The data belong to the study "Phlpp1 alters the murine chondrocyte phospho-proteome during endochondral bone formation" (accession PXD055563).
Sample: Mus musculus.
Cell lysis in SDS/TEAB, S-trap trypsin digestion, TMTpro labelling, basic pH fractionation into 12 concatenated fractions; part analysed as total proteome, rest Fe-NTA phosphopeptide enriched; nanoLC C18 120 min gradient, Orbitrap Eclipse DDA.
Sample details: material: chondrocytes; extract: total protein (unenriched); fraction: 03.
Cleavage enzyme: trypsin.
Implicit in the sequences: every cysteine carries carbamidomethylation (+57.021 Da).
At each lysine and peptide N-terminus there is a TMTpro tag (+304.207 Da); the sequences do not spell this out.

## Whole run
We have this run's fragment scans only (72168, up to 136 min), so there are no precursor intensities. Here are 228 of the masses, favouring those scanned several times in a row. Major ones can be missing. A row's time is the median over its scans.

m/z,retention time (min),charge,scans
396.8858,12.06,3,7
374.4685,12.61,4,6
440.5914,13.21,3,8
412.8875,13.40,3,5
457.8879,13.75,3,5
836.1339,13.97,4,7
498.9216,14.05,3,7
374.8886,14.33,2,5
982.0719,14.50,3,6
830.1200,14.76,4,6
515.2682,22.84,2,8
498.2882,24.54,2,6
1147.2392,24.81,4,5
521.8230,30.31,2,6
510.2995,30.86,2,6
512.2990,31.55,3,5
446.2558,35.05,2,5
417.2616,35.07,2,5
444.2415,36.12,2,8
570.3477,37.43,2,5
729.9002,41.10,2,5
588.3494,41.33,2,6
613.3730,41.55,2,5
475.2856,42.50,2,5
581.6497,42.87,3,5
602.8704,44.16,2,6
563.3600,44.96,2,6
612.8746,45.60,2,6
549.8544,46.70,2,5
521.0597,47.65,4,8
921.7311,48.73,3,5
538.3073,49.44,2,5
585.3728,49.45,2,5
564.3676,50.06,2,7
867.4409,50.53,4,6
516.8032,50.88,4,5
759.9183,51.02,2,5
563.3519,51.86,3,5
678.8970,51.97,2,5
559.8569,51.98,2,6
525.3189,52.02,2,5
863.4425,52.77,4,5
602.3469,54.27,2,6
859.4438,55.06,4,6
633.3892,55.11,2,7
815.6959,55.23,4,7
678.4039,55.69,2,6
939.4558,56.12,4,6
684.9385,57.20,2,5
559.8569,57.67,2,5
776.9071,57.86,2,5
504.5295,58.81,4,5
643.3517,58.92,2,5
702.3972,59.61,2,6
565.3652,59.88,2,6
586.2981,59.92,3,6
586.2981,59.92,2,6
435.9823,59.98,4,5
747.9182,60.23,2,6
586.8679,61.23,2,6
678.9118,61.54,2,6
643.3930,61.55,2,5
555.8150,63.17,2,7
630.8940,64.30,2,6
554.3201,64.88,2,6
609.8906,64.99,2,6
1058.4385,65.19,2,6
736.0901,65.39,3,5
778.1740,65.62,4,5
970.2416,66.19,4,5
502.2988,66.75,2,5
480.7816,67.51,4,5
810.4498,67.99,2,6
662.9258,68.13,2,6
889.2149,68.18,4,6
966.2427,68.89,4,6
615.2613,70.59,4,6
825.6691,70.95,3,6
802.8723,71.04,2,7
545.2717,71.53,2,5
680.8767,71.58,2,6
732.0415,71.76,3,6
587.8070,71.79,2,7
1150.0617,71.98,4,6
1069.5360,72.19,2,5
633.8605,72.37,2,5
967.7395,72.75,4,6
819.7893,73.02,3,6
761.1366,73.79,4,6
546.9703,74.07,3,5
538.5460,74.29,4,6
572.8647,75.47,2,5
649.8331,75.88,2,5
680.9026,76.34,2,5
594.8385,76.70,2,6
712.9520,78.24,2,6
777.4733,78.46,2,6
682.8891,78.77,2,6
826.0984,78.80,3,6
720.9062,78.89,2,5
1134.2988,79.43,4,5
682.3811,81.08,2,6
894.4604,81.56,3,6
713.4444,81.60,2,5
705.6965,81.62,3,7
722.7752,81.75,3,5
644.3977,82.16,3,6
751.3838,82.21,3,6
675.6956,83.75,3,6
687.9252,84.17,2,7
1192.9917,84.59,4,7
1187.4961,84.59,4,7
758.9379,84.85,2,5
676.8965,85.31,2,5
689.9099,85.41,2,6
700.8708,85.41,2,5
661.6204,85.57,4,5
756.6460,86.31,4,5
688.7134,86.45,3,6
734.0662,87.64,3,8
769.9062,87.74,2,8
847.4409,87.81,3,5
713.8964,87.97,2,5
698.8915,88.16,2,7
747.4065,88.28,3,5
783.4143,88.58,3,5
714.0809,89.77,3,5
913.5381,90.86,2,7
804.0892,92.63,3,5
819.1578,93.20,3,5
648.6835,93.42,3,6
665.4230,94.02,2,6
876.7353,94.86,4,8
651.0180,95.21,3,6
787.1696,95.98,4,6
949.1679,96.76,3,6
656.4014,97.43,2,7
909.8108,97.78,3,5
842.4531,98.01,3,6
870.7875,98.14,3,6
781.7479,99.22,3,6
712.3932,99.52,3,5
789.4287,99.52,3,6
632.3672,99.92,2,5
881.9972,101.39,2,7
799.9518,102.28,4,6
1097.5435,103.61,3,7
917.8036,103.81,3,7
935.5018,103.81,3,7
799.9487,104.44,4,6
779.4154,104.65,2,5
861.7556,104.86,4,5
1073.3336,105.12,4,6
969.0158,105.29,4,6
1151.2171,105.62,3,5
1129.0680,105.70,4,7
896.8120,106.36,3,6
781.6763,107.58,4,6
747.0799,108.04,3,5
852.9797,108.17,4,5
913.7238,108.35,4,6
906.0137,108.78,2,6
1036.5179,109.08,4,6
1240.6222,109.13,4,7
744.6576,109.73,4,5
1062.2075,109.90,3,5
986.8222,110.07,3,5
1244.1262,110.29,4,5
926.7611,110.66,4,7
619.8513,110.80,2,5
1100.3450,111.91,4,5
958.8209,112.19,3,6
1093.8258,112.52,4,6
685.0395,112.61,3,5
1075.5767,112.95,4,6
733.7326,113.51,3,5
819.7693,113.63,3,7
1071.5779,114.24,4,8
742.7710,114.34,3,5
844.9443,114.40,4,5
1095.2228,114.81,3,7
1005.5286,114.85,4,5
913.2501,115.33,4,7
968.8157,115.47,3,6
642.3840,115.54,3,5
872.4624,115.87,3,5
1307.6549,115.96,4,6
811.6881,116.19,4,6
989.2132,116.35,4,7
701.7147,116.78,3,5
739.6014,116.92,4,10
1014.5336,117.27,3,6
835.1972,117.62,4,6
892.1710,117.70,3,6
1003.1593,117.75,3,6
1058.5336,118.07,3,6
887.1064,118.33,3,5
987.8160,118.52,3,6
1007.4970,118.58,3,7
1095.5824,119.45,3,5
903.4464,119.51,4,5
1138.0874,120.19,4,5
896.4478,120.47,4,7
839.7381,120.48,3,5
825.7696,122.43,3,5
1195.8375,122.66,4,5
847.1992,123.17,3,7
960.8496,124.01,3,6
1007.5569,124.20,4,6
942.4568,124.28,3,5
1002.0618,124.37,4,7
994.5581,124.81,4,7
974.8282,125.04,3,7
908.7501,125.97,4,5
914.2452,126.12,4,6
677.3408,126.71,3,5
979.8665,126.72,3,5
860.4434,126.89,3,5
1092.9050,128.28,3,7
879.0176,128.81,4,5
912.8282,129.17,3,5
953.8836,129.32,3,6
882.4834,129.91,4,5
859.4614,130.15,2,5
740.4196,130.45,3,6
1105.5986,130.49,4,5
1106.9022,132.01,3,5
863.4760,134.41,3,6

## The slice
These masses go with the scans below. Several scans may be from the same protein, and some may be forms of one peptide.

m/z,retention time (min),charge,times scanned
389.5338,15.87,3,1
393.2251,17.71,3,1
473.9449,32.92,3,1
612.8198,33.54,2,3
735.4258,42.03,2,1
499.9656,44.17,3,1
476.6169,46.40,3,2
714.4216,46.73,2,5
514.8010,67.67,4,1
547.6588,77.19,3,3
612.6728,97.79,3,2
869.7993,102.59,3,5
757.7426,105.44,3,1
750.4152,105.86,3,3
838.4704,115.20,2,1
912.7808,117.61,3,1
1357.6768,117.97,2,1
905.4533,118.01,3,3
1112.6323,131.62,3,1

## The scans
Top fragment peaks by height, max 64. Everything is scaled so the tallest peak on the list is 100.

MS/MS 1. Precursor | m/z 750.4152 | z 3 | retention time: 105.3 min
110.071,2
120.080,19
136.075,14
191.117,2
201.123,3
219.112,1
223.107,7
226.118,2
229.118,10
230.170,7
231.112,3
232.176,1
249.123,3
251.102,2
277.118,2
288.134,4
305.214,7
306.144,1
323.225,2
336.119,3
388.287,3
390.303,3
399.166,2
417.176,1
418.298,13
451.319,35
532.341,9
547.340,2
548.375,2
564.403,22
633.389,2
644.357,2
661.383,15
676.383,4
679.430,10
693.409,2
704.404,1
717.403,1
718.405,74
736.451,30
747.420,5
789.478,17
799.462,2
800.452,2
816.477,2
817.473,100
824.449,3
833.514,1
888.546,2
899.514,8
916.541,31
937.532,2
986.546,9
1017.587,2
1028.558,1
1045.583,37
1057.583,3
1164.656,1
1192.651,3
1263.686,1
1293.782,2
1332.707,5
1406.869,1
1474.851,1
Best candidate: LNEGVVEFASYGDLK
Chance of being right: 99%
Annotated peaks: 817.473 (b5); 718.405 (b4); 1045.583 (b7); 451.319 (y1); 916.541 (b6); 736.451 (y4); 564.403 (y2); 120.080 (imm F); 789.478 (a5); 661.383 (b3); 136.075 (imm Y); 418.298 (b1); 229.118 (VE internal); 679.430 (y3); 986.546 (y6); 532.341 (b2); 899.514 (y5); 305.214 (tag ion); 223.107 (SY-CO internal); 1332.707 (b10-H2O); 288.134 (FAS-H2O internal); 1192.651 (b8); 336.119 (YGD internal); 390.303 (a1); 249.123 (EF-CO internal); 1057.583 (y7); 201.123 (VE-CO internal); 277.118 (EF internal); 1017.587 (a7); 644.357 (b3-NH3); 633.389 (a3); 799.462 (b5-H2O); 251.102 (SY internal); 888.546 (a6); 800.452 (b5-NH3); 191.117 (FA-CO internal); 1263.686 (b9); 219.112 (FA internal); 306.144 (FAS internal); 1164.656 (a8); 1028.558 (b7-NH3)
Further peaks fit a co-eluting peptide: IEEAMDGSETPQLFTVLPEKR, 4+, precursor 750.41. Ions: 547.340 (b2); 676.383 (b3); 747.420 (b4); 833.514 (y4); 1293.782 (y8); 1406.869 (y9)

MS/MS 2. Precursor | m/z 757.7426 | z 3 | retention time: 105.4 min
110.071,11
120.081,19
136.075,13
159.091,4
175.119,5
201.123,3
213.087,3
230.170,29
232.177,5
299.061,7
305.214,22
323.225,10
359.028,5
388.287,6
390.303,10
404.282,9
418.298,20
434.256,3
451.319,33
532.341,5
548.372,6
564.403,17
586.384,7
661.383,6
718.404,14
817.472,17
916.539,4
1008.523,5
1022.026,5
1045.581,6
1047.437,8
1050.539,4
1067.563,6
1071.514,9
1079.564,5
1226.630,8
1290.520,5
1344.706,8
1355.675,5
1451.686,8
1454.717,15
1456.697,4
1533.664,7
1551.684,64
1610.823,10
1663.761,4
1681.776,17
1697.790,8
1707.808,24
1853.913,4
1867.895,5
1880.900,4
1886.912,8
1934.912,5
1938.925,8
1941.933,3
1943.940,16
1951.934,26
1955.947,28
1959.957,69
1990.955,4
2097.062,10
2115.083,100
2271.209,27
Relative to scan 1, this peptide measures about 21.98 Da heavier. Shared peaks include scan 1's b2, b3, b4, b5, b6, b7, y1 and y2. Moved by the same mass: that scan's y6 to 1008.523, y7 to 1079.564.
Best candidate: LNEGVVEFASYGDLK with a sodium ion in place of a proton (+21.982 Da) (unlocalised)
Chance of being right: 90%
Annotated peaks: 451.319 (y1); 2271.209 (p); 1707.808 (b13); 305.214 (tag ion); 418.298 (b1); 120.081 (imm F); 564.403 (y2); 817.472 (b5); 718.404 (b4); 136.075 (imm Y); 1610.823 (y12); 390.303 (a1); 1226.630 (y8); 1045.581 (b7); 661.383 (b3); 532.341 (b2); 1355.675 (y9); 1079.564 (y7); 1008.523 (y6); 916.539 (b6); 1853.913 (y14)

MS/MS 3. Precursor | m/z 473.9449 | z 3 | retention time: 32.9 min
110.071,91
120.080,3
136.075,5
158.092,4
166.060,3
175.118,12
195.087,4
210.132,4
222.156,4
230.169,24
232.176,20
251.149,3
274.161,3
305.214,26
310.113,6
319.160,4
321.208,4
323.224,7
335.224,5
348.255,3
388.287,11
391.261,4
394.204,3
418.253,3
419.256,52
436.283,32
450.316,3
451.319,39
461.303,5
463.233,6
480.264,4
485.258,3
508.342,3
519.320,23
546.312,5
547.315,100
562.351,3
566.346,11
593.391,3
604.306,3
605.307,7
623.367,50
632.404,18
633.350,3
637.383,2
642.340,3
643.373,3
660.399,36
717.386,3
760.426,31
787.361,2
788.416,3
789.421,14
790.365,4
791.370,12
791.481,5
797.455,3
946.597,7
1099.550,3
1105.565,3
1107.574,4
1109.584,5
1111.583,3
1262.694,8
Best candidate: NQLHGDK
Chance of being right: 99%
Annotated peaks: 547.315 (b2); 110.071 (imm H); 419.256 (b1); 623.367 (y3); 451.319 (y1); 660.399 (b3); 760.426 (y4); 305.214 (tag ion); 519.320 (a2); 632.404 (a3); 566.346 (y2); 310.113 (HGD internal); 195.087 (HG internal); 391.261 (a1); 251.149 (LH internal); 797.455 (b4); 485.258 (b6^2); 643.373 (b3-NH3)

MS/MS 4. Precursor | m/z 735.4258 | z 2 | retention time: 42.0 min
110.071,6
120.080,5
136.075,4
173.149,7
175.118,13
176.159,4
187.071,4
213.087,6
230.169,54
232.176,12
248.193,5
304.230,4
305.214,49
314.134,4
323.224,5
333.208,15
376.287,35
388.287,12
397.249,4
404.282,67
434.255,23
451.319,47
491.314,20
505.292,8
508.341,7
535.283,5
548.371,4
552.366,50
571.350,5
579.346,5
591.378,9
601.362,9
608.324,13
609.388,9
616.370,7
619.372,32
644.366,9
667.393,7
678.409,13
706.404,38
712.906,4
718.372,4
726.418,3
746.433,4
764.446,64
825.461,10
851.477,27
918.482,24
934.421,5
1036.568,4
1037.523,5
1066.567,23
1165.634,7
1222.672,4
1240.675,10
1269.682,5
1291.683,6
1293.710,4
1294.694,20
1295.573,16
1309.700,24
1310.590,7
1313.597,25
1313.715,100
Best candidate: VSQSPDTK
Chance of being right: 99%
Annotated peaks: 404.282 (b1); 764.446 (y4); 552.366 (y2); 305.214 (tag ion); 451.319 (y1); 706.404 (b4); 376.287 (a1); 619.372 (b3); 851.477 (y5); 918.482 (b6); 1066.567 (y7); 491.314 (b2); 678.409 (a4); 601.362 (b3-H2O); 591.378 (a3); 667.393 (y3); 213.087 (PD internal); 314.134 (PDT internal); 746.433 (y4-H2O); 726.418 (p-H2O^2)

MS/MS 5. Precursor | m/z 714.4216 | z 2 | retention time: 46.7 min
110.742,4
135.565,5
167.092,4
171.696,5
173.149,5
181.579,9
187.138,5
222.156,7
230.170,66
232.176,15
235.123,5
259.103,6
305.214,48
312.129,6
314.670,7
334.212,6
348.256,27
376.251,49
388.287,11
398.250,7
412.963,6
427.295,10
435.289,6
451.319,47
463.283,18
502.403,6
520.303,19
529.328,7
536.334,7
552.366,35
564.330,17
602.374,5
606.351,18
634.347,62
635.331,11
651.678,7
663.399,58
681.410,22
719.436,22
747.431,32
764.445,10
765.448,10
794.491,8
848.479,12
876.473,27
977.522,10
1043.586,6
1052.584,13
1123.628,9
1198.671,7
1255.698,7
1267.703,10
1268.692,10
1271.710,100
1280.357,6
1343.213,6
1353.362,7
Best candidate: ASGNLETK
Chance of being right: 95%
Annotated peaks: 634.347 (b4); 663.399 (y3-H2O); 376.251 (b1); 305.214 (tag ion); 451.319 (y1); 552.366 (y2); 747.431 (b5); 876.473 (b6); 348.256 (a1); 681.410 (y3); 719.436 (a5); 520.303 (b3); 463.283 (b2); 606.351 (a4); 1052.584 (y7); 848.479 (a6); 977.522 (b7); 794.491 (y4); 435.289 (a2); 259.103 (SGN internal)

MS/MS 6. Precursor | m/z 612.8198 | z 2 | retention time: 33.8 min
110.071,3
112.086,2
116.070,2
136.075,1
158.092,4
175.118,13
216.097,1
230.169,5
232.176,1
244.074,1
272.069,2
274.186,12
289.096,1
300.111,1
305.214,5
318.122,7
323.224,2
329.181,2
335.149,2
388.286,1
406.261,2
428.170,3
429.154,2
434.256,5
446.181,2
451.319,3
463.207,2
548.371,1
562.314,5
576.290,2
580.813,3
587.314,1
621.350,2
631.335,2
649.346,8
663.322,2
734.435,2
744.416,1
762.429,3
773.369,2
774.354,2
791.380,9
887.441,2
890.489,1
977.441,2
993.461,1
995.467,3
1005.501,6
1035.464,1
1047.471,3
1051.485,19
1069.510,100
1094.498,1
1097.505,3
Best candidate: EQSLQCR
Chance of being right: 99%
Annotated peaks: 175.118 (y1); 791.380 (y6); 649.346 (b3); 318.122 (y2-NH3); 562.314 (b2); 305.214 (tag ion); 434.256 (b1); 158.092 (y1-NH3); 762.429 (b4); 631.335 (b3-H2O); 335.149 (y2); 774.354 (y6-NH3); 663.322 (y5); 406.261 (a1); 734.435 (a4); 446.181 (y3-NH3); 112.086 (imm R-NH3); 463.207 (y3); 773.369 (y6-H2O); 621.350 (a3); 576.290 (y4); 329.181 (QSL internal); 890.489 (b5); 744.416 (b4-H2O)

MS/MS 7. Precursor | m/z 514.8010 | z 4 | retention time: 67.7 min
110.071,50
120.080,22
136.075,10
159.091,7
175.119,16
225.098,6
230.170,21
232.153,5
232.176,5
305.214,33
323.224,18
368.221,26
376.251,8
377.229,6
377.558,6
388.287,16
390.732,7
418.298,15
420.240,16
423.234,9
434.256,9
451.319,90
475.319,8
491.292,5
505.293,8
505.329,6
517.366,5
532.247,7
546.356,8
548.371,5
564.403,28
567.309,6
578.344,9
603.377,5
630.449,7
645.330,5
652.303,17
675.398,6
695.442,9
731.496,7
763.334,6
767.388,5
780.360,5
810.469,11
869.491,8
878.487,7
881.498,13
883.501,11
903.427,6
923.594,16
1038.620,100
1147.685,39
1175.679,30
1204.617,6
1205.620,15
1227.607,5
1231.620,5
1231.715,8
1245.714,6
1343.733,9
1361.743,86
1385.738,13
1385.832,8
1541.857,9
Best candidate: WKDHADMLK
Chance of being right: 99%
Annotated peaks: 1038.620 (b3); 451.319 (y1); 1361.743 (b6); 110.071 (imm H); 1147.685 (a4); 305.214 (tag ion); 1175.679 (b4); 564.403 (y2); 923.594 (b2); 881.498 (y5); 810.469 (y4); 1343.733 (b6-H2O); 695.442 (y3); 159.091 (imm W); 491.292 (b1)

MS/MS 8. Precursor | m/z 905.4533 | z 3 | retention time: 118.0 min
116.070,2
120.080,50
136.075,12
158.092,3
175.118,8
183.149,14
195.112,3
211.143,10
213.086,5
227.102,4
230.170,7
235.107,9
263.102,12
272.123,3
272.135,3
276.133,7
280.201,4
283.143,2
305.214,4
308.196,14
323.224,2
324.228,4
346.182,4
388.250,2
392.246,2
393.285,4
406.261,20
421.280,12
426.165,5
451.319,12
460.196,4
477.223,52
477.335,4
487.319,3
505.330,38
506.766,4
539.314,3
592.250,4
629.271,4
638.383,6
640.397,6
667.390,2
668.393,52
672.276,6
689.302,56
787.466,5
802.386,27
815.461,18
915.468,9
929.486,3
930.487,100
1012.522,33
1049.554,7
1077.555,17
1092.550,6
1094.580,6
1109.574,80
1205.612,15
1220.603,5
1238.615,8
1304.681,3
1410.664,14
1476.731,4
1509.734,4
Best candidate: TVYFDFQVGDEPPILPDMGNR
Chance of being right: 99%
Annotated peaks: 930.487 (b5); 1109.574 (y10); 689.302 (y6); 477.223 (y4); 668.393 (b3); 120.080 (imm F); 505.330 (b2); 1012.522 (y9); 802.386 (y7); 406.261 (b1); 815.461 (b4); 1077.555 (b6); 1205.612 (b7); 308.196 (PPI internal); 183.149 (PI-CO internal); 1410.664 (y13); 136.075 (imm Y); 263.102 (FD internal); 421.280 (PPIL internal); 211.143 (PI internal); 235.107 (FD-CO internal); 915.468 (y8); 175.118 (y1); 1238.615 (y11); 276.133 (FQ internal); 1049.554 (a6); 640.397 (a3); 1092.550 (y10-NH3); 672.276 (y6-NH3); 787.466 (a4); 1220.603 (y11-H2O); 426.165 (YFD internal); 213.086 (PD internal); 305.214 (tag ion); 477.335 (a2); 460.196 (y4-NH3); 346.182 (y3); 227.102 (EP internal); 506.766 (y9^2); 592.250 (y5); 324.228 (PIL internal); 1509.734 (y14); 1476.731 (b10); 487.319 (b2-H2O); 1304.681 (b8); 195.112 (PP internal); 158.092 (y1-NH3); 272.123 (VGD internal); 272.135 (y2-NH3)

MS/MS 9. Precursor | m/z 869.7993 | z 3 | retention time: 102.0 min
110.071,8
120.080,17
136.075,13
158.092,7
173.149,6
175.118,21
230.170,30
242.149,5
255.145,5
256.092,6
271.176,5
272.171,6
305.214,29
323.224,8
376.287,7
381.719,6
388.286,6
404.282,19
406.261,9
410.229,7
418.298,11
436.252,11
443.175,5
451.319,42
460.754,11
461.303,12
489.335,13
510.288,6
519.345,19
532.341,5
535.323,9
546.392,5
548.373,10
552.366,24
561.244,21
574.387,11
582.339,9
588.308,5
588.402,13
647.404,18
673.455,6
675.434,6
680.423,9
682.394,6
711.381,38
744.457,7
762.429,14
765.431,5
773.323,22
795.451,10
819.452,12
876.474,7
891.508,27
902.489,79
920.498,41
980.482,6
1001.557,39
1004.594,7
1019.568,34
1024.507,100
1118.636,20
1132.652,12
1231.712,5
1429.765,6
Best candidate: TIQDGTVVLMATYDDGATK
Chance of being right: 99%
Annotated peaks: 902.489 (b6-H2O); 451.319 (y1); 920.498 (b6); 1001.557 (b7-H2O); 1019.568 (b7); 305.214 (tag ion); 552.366 (y2); 1118.636 (b8); 519.345 (b2); 647.404 (b3); 762.429 (b4); 136.075 (imm Y); 819.452 (b5); 795.451 (y5); 406.261 (b1); 680.423 (y4); 1231.712 (b9)

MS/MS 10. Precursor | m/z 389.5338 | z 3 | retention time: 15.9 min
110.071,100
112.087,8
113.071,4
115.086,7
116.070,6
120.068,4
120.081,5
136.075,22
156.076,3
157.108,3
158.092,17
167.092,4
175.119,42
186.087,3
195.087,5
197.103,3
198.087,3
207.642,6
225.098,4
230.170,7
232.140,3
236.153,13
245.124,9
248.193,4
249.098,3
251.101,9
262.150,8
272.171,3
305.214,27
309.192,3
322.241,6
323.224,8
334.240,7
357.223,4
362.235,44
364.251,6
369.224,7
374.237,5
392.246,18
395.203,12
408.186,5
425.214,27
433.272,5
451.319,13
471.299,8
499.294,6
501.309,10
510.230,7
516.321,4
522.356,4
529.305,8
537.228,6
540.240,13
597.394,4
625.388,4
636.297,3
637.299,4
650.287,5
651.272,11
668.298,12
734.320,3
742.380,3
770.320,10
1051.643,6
Best candidate: QSHDYGR
Chance of being right: 95%
Annotated peaks: 110.071 (imm H); 175.119 (y1); 305.214 (tag ion); 136.075 (imm Y); 158.092 (y1-NH3); 395.203 (y3); 112.087 (imm R-NH3); 510.230 (y4); 433.272 (b1); 232.140 (y2); 734.320 (y6); 157.108 (y1-H2O)

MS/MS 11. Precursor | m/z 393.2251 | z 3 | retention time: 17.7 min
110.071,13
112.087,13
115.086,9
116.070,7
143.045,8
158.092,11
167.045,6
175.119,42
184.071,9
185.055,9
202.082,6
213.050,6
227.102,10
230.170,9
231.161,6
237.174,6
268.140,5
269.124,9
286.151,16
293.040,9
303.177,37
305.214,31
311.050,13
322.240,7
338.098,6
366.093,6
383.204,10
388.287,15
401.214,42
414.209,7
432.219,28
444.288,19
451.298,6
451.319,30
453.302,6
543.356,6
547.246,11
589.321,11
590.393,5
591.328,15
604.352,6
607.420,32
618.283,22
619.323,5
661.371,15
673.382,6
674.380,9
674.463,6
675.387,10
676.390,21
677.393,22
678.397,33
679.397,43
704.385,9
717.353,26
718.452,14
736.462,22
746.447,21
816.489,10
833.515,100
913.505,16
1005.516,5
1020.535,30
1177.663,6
Best candidate: RVADEQR
Chance of being right: 99%
Annotated peaks: 175.119 (y1); 303.177 (y2); 305.214 (tag ion); 432.219 (y3); 717.353 (y6); 618.283 (y5); 746.447 (b4); 286.151 (y2-NH3); 718.452 (a4); 112.087 (imm R-NH3); 547.246 (y4); 158.092 (y1-NH3); 414.209 (y3-H2O); 543.356 (b2-NH3); 231.161 (b1^2); 1177.663 (p)

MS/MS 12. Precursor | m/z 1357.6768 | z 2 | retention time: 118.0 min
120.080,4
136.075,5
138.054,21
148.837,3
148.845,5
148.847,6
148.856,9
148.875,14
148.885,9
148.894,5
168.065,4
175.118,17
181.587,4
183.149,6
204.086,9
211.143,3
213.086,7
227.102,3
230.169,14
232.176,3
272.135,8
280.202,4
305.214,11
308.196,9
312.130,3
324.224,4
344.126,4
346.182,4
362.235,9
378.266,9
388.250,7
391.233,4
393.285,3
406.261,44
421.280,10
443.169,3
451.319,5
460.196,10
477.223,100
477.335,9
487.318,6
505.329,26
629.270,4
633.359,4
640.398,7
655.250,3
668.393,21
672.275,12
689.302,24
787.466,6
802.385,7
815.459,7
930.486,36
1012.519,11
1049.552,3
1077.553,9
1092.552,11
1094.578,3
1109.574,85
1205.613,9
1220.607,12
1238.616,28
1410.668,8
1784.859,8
The same neutral mass as scan 8, in a different charge state and at about the same time. Shared peaks include scan 8's y3, y4, y6, y7, y9, y10, y11 and y13.
Best candidate: TVYFDFQVGDEPPILPDMGNR
Chance of being right: 99%
Annotated peaks: 477.223 (y4); 1109.574 (y10); 406.261 (b1); 930.486 (b5); 1238.616 (y11); 505.329 (b2); 689.302 (y6); 668.393 (b3); 175.118 (y1); 672.275 (y6-NH3); 1220.607 (y11-H2O); 305.214 (tag ion); 1012.519 (y9); 1092.552 (y10-NH3); 460.196 (y4-NH3); 421.280 (PPIL internal); 308.196 (PPI internal); 378.266 (a1); 1205.613 (b7); 477.335 (a2); 1077.553 (b6); 1784.859 (y16); 1410.668 (y13); 272.135 (y2-NH3); 815.459 (b4); 213.086 (PD internal); 802.385 (y7); 640.398 (a3); 183.149 (PI-CO internal); 787.466 (a4); 487.318 (b2-H2O); 136.075 (imm Y); 346.182 (y3); 120.080 (imm F); 344.126 (PDM internal); 633.359 (PPILPD internal); 227.102 (EP internal); 211.143 (PI internal)

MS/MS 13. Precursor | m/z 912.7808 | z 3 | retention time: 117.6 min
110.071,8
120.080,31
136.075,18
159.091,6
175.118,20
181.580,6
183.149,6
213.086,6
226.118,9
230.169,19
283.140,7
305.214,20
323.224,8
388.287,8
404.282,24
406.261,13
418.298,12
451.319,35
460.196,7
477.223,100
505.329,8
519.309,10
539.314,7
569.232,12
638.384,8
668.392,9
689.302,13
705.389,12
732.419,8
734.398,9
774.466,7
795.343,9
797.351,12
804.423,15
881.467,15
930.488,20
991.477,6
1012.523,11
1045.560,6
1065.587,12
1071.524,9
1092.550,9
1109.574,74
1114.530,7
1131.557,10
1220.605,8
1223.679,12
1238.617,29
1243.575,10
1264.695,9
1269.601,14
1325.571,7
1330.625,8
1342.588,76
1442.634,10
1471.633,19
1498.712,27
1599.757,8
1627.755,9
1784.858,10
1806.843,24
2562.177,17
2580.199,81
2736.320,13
Compared with scan 12, the neutral mass is about 21.98 Da heavier. Shared peaks include that scan's b3, b5, y1, y4, y6, y9, y10 and y11. Shifted by that mass: scan 12's y16 to 1806.843.
Best candidate: TVYFDFQVGDEPPILPDMGNR with a sodium ion in place of a proton (+21.982 Da) (unlocalised)
Chance of being right: 90%
Annotated peaks: 477.223 (y4); 1109.574 (y10); 120.080 (imm F); 1238.617 (y11); 1498.712 (b10); 1806.843 (y16); 305.214 (tag ion); 175.118 (y1); 930.488 (b5); 136.075 (imm Y); 406.261 (b1); 689.302 (y6); 2736.320 (p); 1012.523 (y9); 1627.755 (b11); 668.392 (b3); 1092.550 (y10-NH3); 505.329 (b2); 1220.605 (y11-H2O); 1599.757 (a11); 460.196 (y4-NH3); 213.086 (PD internal)

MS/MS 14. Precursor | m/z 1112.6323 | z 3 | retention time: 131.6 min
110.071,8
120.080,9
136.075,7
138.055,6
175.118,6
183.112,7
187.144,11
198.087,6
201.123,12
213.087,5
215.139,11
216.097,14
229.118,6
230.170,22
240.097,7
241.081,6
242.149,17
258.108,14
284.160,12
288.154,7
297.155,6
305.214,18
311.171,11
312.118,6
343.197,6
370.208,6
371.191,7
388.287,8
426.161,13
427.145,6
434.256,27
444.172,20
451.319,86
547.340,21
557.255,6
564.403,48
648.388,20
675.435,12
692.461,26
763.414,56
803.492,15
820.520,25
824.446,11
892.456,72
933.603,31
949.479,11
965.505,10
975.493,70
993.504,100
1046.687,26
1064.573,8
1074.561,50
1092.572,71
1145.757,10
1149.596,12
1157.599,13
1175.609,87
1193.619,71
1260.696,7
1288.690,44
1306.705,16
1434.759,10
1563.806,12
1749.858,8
Best candidate: ELTDETVTLQEADILNTVILQQLK
Chance of being right: 99%
Annotated peaks: 993.504 (b6); 1175.609 (b8-H2O); 451.319 (y1); 892.456 (b5); 1092.572 (b7); 1193.619 (b8); 975.493 (b6-H2O); 763.414 (b4); 1074.561 (b7-H2O); 564.403 (y2); 1288.690 (b9-H2O); 933.603 (y5); 434.256 (b1); 692.461 (y3); 1046.687 (y6); 820.520 (y4); 547.340 (b2); 444.172 (QEAD internal); 648.388 (b3); 305.214 (tag ion); 242.149 (LQ internal); 1306.705 (b9); 803.492 (y4-NH3); 258.108 (QE internal); 216.097 (NT internal); 201.123 (TV internal); 1563.806 (b11); 675.435 (y3-NH3); 215.139 (LT internal); 187.144 (LT-CO internal); 965.505 (a6); 1145.757 (y7); 1434.759 (b10); 1064.573 (a7); 1749.858 (b13); 240.097 (QE-H2O internal); 183.112 (TV-H2O internal); 371.191 (LQE internal); 198.087 (NT-H2O internal); 343.197 (TLQ internal); 229.118 (DI internal); 370.208 (LQQ internal)

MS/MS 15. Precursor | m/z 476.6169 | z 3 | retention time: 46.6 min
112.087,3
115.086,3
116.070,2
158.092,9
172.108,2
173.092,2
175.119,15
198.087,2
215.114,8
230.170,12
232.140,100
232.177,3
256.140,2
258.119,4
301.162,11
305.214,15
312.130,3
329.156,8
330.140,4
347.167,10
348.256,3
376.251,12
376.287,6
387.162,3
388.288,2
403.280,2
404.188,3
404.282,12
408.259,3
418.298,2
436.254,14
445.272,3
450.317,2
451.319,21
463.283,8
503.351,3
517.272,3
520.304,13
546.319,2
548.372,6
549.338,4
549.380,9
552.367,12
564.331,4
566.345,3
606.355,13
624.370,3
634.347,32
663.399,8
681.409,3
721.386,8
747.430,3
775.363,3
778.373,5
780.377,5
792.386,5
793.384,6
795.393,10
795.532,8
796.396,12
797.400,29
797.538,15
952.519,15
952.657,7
The same neutral mass as scan 5, at another charge and at about the same time. Shared peaks include that scan's b1, b2, b3, b4, b5, y1, y2 and y3.
Best candidate: ASGNLETK
Chance of being right: 95%
Annotated peaks: 634.347 (b4); 451.319 (y1); 305.214 (tag ion); 606.355 (a4); 520.304 (b3); 552.367 (y2); 376.251 (b1); 463.283 (b2); 663.399 (y3-H2O); 445.272 (b2-H2O); 747.430 (b5); 348.256 (a1); 681.409 (y3)

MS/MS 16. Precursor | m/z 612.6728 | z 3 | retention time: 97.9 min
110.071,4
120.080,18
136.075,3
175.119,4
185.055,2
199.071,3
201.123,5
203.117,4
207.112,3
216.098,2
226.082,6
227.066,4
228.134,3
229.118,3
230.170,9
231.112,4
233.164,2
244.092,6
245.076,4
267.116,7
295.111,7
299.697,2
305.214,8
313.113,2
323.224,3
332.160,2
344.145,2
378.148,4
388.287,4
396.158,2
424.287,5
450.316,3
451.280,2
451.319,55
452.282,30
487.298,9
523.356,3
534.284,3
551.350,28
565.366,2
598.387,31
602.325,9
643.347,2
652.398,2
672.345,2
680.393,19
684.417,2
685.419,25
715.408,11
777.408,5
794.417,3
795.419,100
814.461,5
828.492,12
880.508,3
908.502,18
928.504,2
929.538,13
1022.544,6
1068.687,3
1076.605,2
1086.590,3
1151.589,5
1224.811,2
Best candidate: FVEDLNESFK
Chance of being right: 99%
Annotated peaks: 795.419 (b4); 451.319 (y1); 598.387 (y2); 452.282 (b1); 551.350 (b2); 685.419 (y3); 680.393 (b3); 120.080 (imm F); 908.502 (b5); 305.214 (tag ion); 226.082 (NE-H2O internal); 1022.544 (b6); 244.092 (NE internal); 814.461 (y4); 777.408 (b4-H2O); 201.123 (VE-CO internal); 1151.589 (b7); 424.287 (a1); 227.066 (ED-H2O internal); 245.076 (ED internal); 880.508 (a5); 228.134 (LN internal); 523.356 (a2); 229.118 (VE internal); 299.697 (y2^2); 652.398 (a3); 344.145 (VED internal); 216.098 (NE-CO internal); 928.504 (y5)

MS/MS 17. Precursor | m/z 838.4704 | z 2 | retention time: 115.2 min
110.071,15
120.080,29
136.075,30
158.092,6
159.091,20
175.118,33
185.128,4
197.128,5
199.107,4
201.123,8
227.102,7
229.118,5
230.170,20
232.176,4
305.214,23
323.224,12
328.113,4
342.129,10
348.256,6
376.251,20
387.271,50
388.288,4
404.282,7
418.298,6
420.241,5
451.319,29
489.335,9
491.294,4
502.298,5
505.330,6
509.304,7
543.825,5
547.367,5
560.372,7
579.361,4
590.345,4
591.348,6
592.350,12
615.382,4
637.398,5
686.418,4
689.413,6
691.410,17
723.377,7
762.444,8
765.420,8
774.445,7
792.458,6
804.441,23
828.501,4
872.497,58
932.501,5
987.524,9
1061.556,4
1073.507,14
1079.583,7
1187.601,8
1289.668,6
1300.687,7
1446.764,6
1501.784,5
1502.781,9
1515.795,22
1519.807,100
Best candidate: ALAEDWALDLVR
Chance of being right: 99%
Annotated peaks: 872.497 (y7); 387.271 (y3); 175.118 (y1); 305.214 (tag ion); 804.441 (b5); 159.091 (imm W); 376.251 (b1); 987.524 (y8); 489.335 (b2); 1187.601 (y10); 1300.687 (y11); 560.372 (b3); 689.413 (b4); 1289.668 (b9); 348.256 (a1); 158.092 (y1-NH3); 502.298 (y4); 686.418 (y6); 615.382 (y5); 1061.556 (b7)

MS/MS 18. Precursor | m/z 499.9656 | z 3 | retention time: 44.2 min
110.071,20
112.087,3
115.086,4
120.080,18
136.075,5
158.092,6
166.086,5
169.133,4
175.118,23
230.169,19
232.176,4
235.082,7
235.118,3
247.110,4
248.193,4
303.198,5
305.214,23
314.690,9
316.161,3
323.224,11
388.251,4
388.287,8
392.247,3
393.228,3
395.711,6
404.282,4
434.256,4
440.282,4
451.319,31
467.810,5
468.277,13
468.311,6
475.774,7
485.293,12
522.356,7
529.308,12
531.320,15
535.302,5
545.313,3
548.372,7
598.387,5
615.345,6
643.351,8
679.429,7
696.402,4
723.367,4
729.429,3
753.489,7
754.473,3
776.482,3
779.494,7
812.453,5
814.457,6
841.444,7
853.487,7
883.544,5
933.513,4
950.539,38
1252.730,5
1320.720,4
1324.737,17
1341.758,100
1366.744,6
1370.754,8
Best candidate: SRPPLNPVSAR
Chance of being right: 99%
Annotated peaks: 950.539 (y9); 305.214 (tag ion); 175.118 (y1); 531.320 (b2-NH3); 529.308 (y5); 485.293 (b6^2); 314.690 (b3-NH3^2); 643.351 (y6); 853.487 (y8); 475.774 (y9^2); 158.092 (y1-NH3); 1252.730 (b9); 933.513 (y9-NH3); 392.247 (b1); 316.161 (y3-NH3); 112.087 (imm R-NH3); 545.313 (y10-NH3^2)

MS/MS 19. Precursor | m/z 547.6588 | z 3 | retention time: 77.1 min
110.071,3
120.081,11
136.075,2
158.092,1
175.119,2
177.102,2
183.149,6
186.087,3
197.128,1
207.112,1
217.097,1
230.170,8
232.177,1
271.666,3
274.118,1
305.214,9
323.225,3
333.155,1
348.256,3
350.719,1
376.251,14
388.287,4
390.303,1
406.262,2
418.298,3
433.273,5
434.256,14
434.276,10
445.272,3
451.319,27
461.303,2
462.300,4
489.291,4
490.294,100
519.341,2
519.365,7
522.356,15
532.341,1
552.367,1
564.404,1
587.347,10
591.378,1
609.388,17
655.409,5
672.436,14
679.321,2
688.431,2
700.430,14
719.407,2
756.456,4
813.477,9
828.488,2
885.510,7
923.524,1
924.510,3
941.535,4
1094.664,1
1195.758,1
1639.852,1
Best candidate: ANPIQGFSAK
Chance of being right: 99%
Annotated peaks: 490.294 (b2); 451.319 (y1); 609.388 (y3); 522.356 (y2); 376.251 (b1); 700.430 (b4); 672.436 (a4); 120.081 (imm F); 587.347 (b3); 813.477 (y5); 305.214 (tag ion); 885.510 (b6); 462.300 (a2); 941.535 (y6); 756.456 (y4); 924.510 (y6-NH3); 348.256 (a1); 186.087 (QG internal); 828.488 (b5); 923.524 (y6-H2O); 158.092 (QG-CO internal); 333.155 (QGF internal); 591.378 (y3-H2O)

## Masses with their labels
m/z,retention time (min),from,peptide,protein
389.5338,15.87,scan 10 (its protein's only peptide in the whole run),QSHDYGR,Aldh3a1 (rests on one peptide)
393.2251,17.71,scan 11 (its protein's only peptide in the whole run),RVADEQR,Amdhd2 (rests on one peptide)
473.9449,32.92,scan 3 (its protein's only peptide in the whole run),NQLHGDK,Gna13 (rests on one peptide)
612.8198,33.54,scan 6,EQSLQCR,Plaur
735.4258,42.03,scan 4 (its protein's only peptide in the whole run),VSQSPDTK,Racgap1 (rests on one peptide)
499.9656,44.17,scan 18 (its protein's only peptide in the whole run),SRPPLNPVSAR,Spire1 (rests on one peptide)
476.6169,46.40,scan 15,ASGNLETK,Vdac3 (or a close relative)
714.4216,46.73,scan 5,ASGNLETK,Vdac3 (or a close relative)
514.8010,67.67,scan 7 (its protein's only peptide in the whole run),WKDHADMLK,Ggcx (rests on one peptide)
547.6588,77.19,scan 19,ANPIQGFSAK,Cox4i1
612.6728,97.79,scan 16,FVEDLNESFK,Tmx3
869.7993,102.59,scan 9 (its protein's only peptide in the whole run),TIQDGTVVLMATYDDGATK,Fam3c (rests on one peptide)
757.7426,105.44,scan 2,"LNEGVVEFASYGDLK plus a sodium ion in place of a proton (+21.982 Da), site not determined",Srsf5
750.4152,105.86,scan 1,LNEGVVEFASYGDLK,Srsf5
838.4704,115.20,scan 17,ALAEDWALDLVR,Mocs3
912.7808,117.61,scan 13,"TVYFDFQVGDEPPILPDMGNR, carrying a sodium ion in place of a proton (+21.982 Da) at an undetermined site",Tmed3
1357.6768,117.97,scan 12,TVYFDFQVGDEPPILPDMGNR,Tmed3
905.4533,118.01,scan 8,TVYFDFQVGDEPPILPDMGNR,Tmed3
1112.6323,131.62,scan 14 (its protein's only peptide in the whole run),ELTDETVTLQEADILNTVILQQLK,Ubxn2b (rests on one peptide)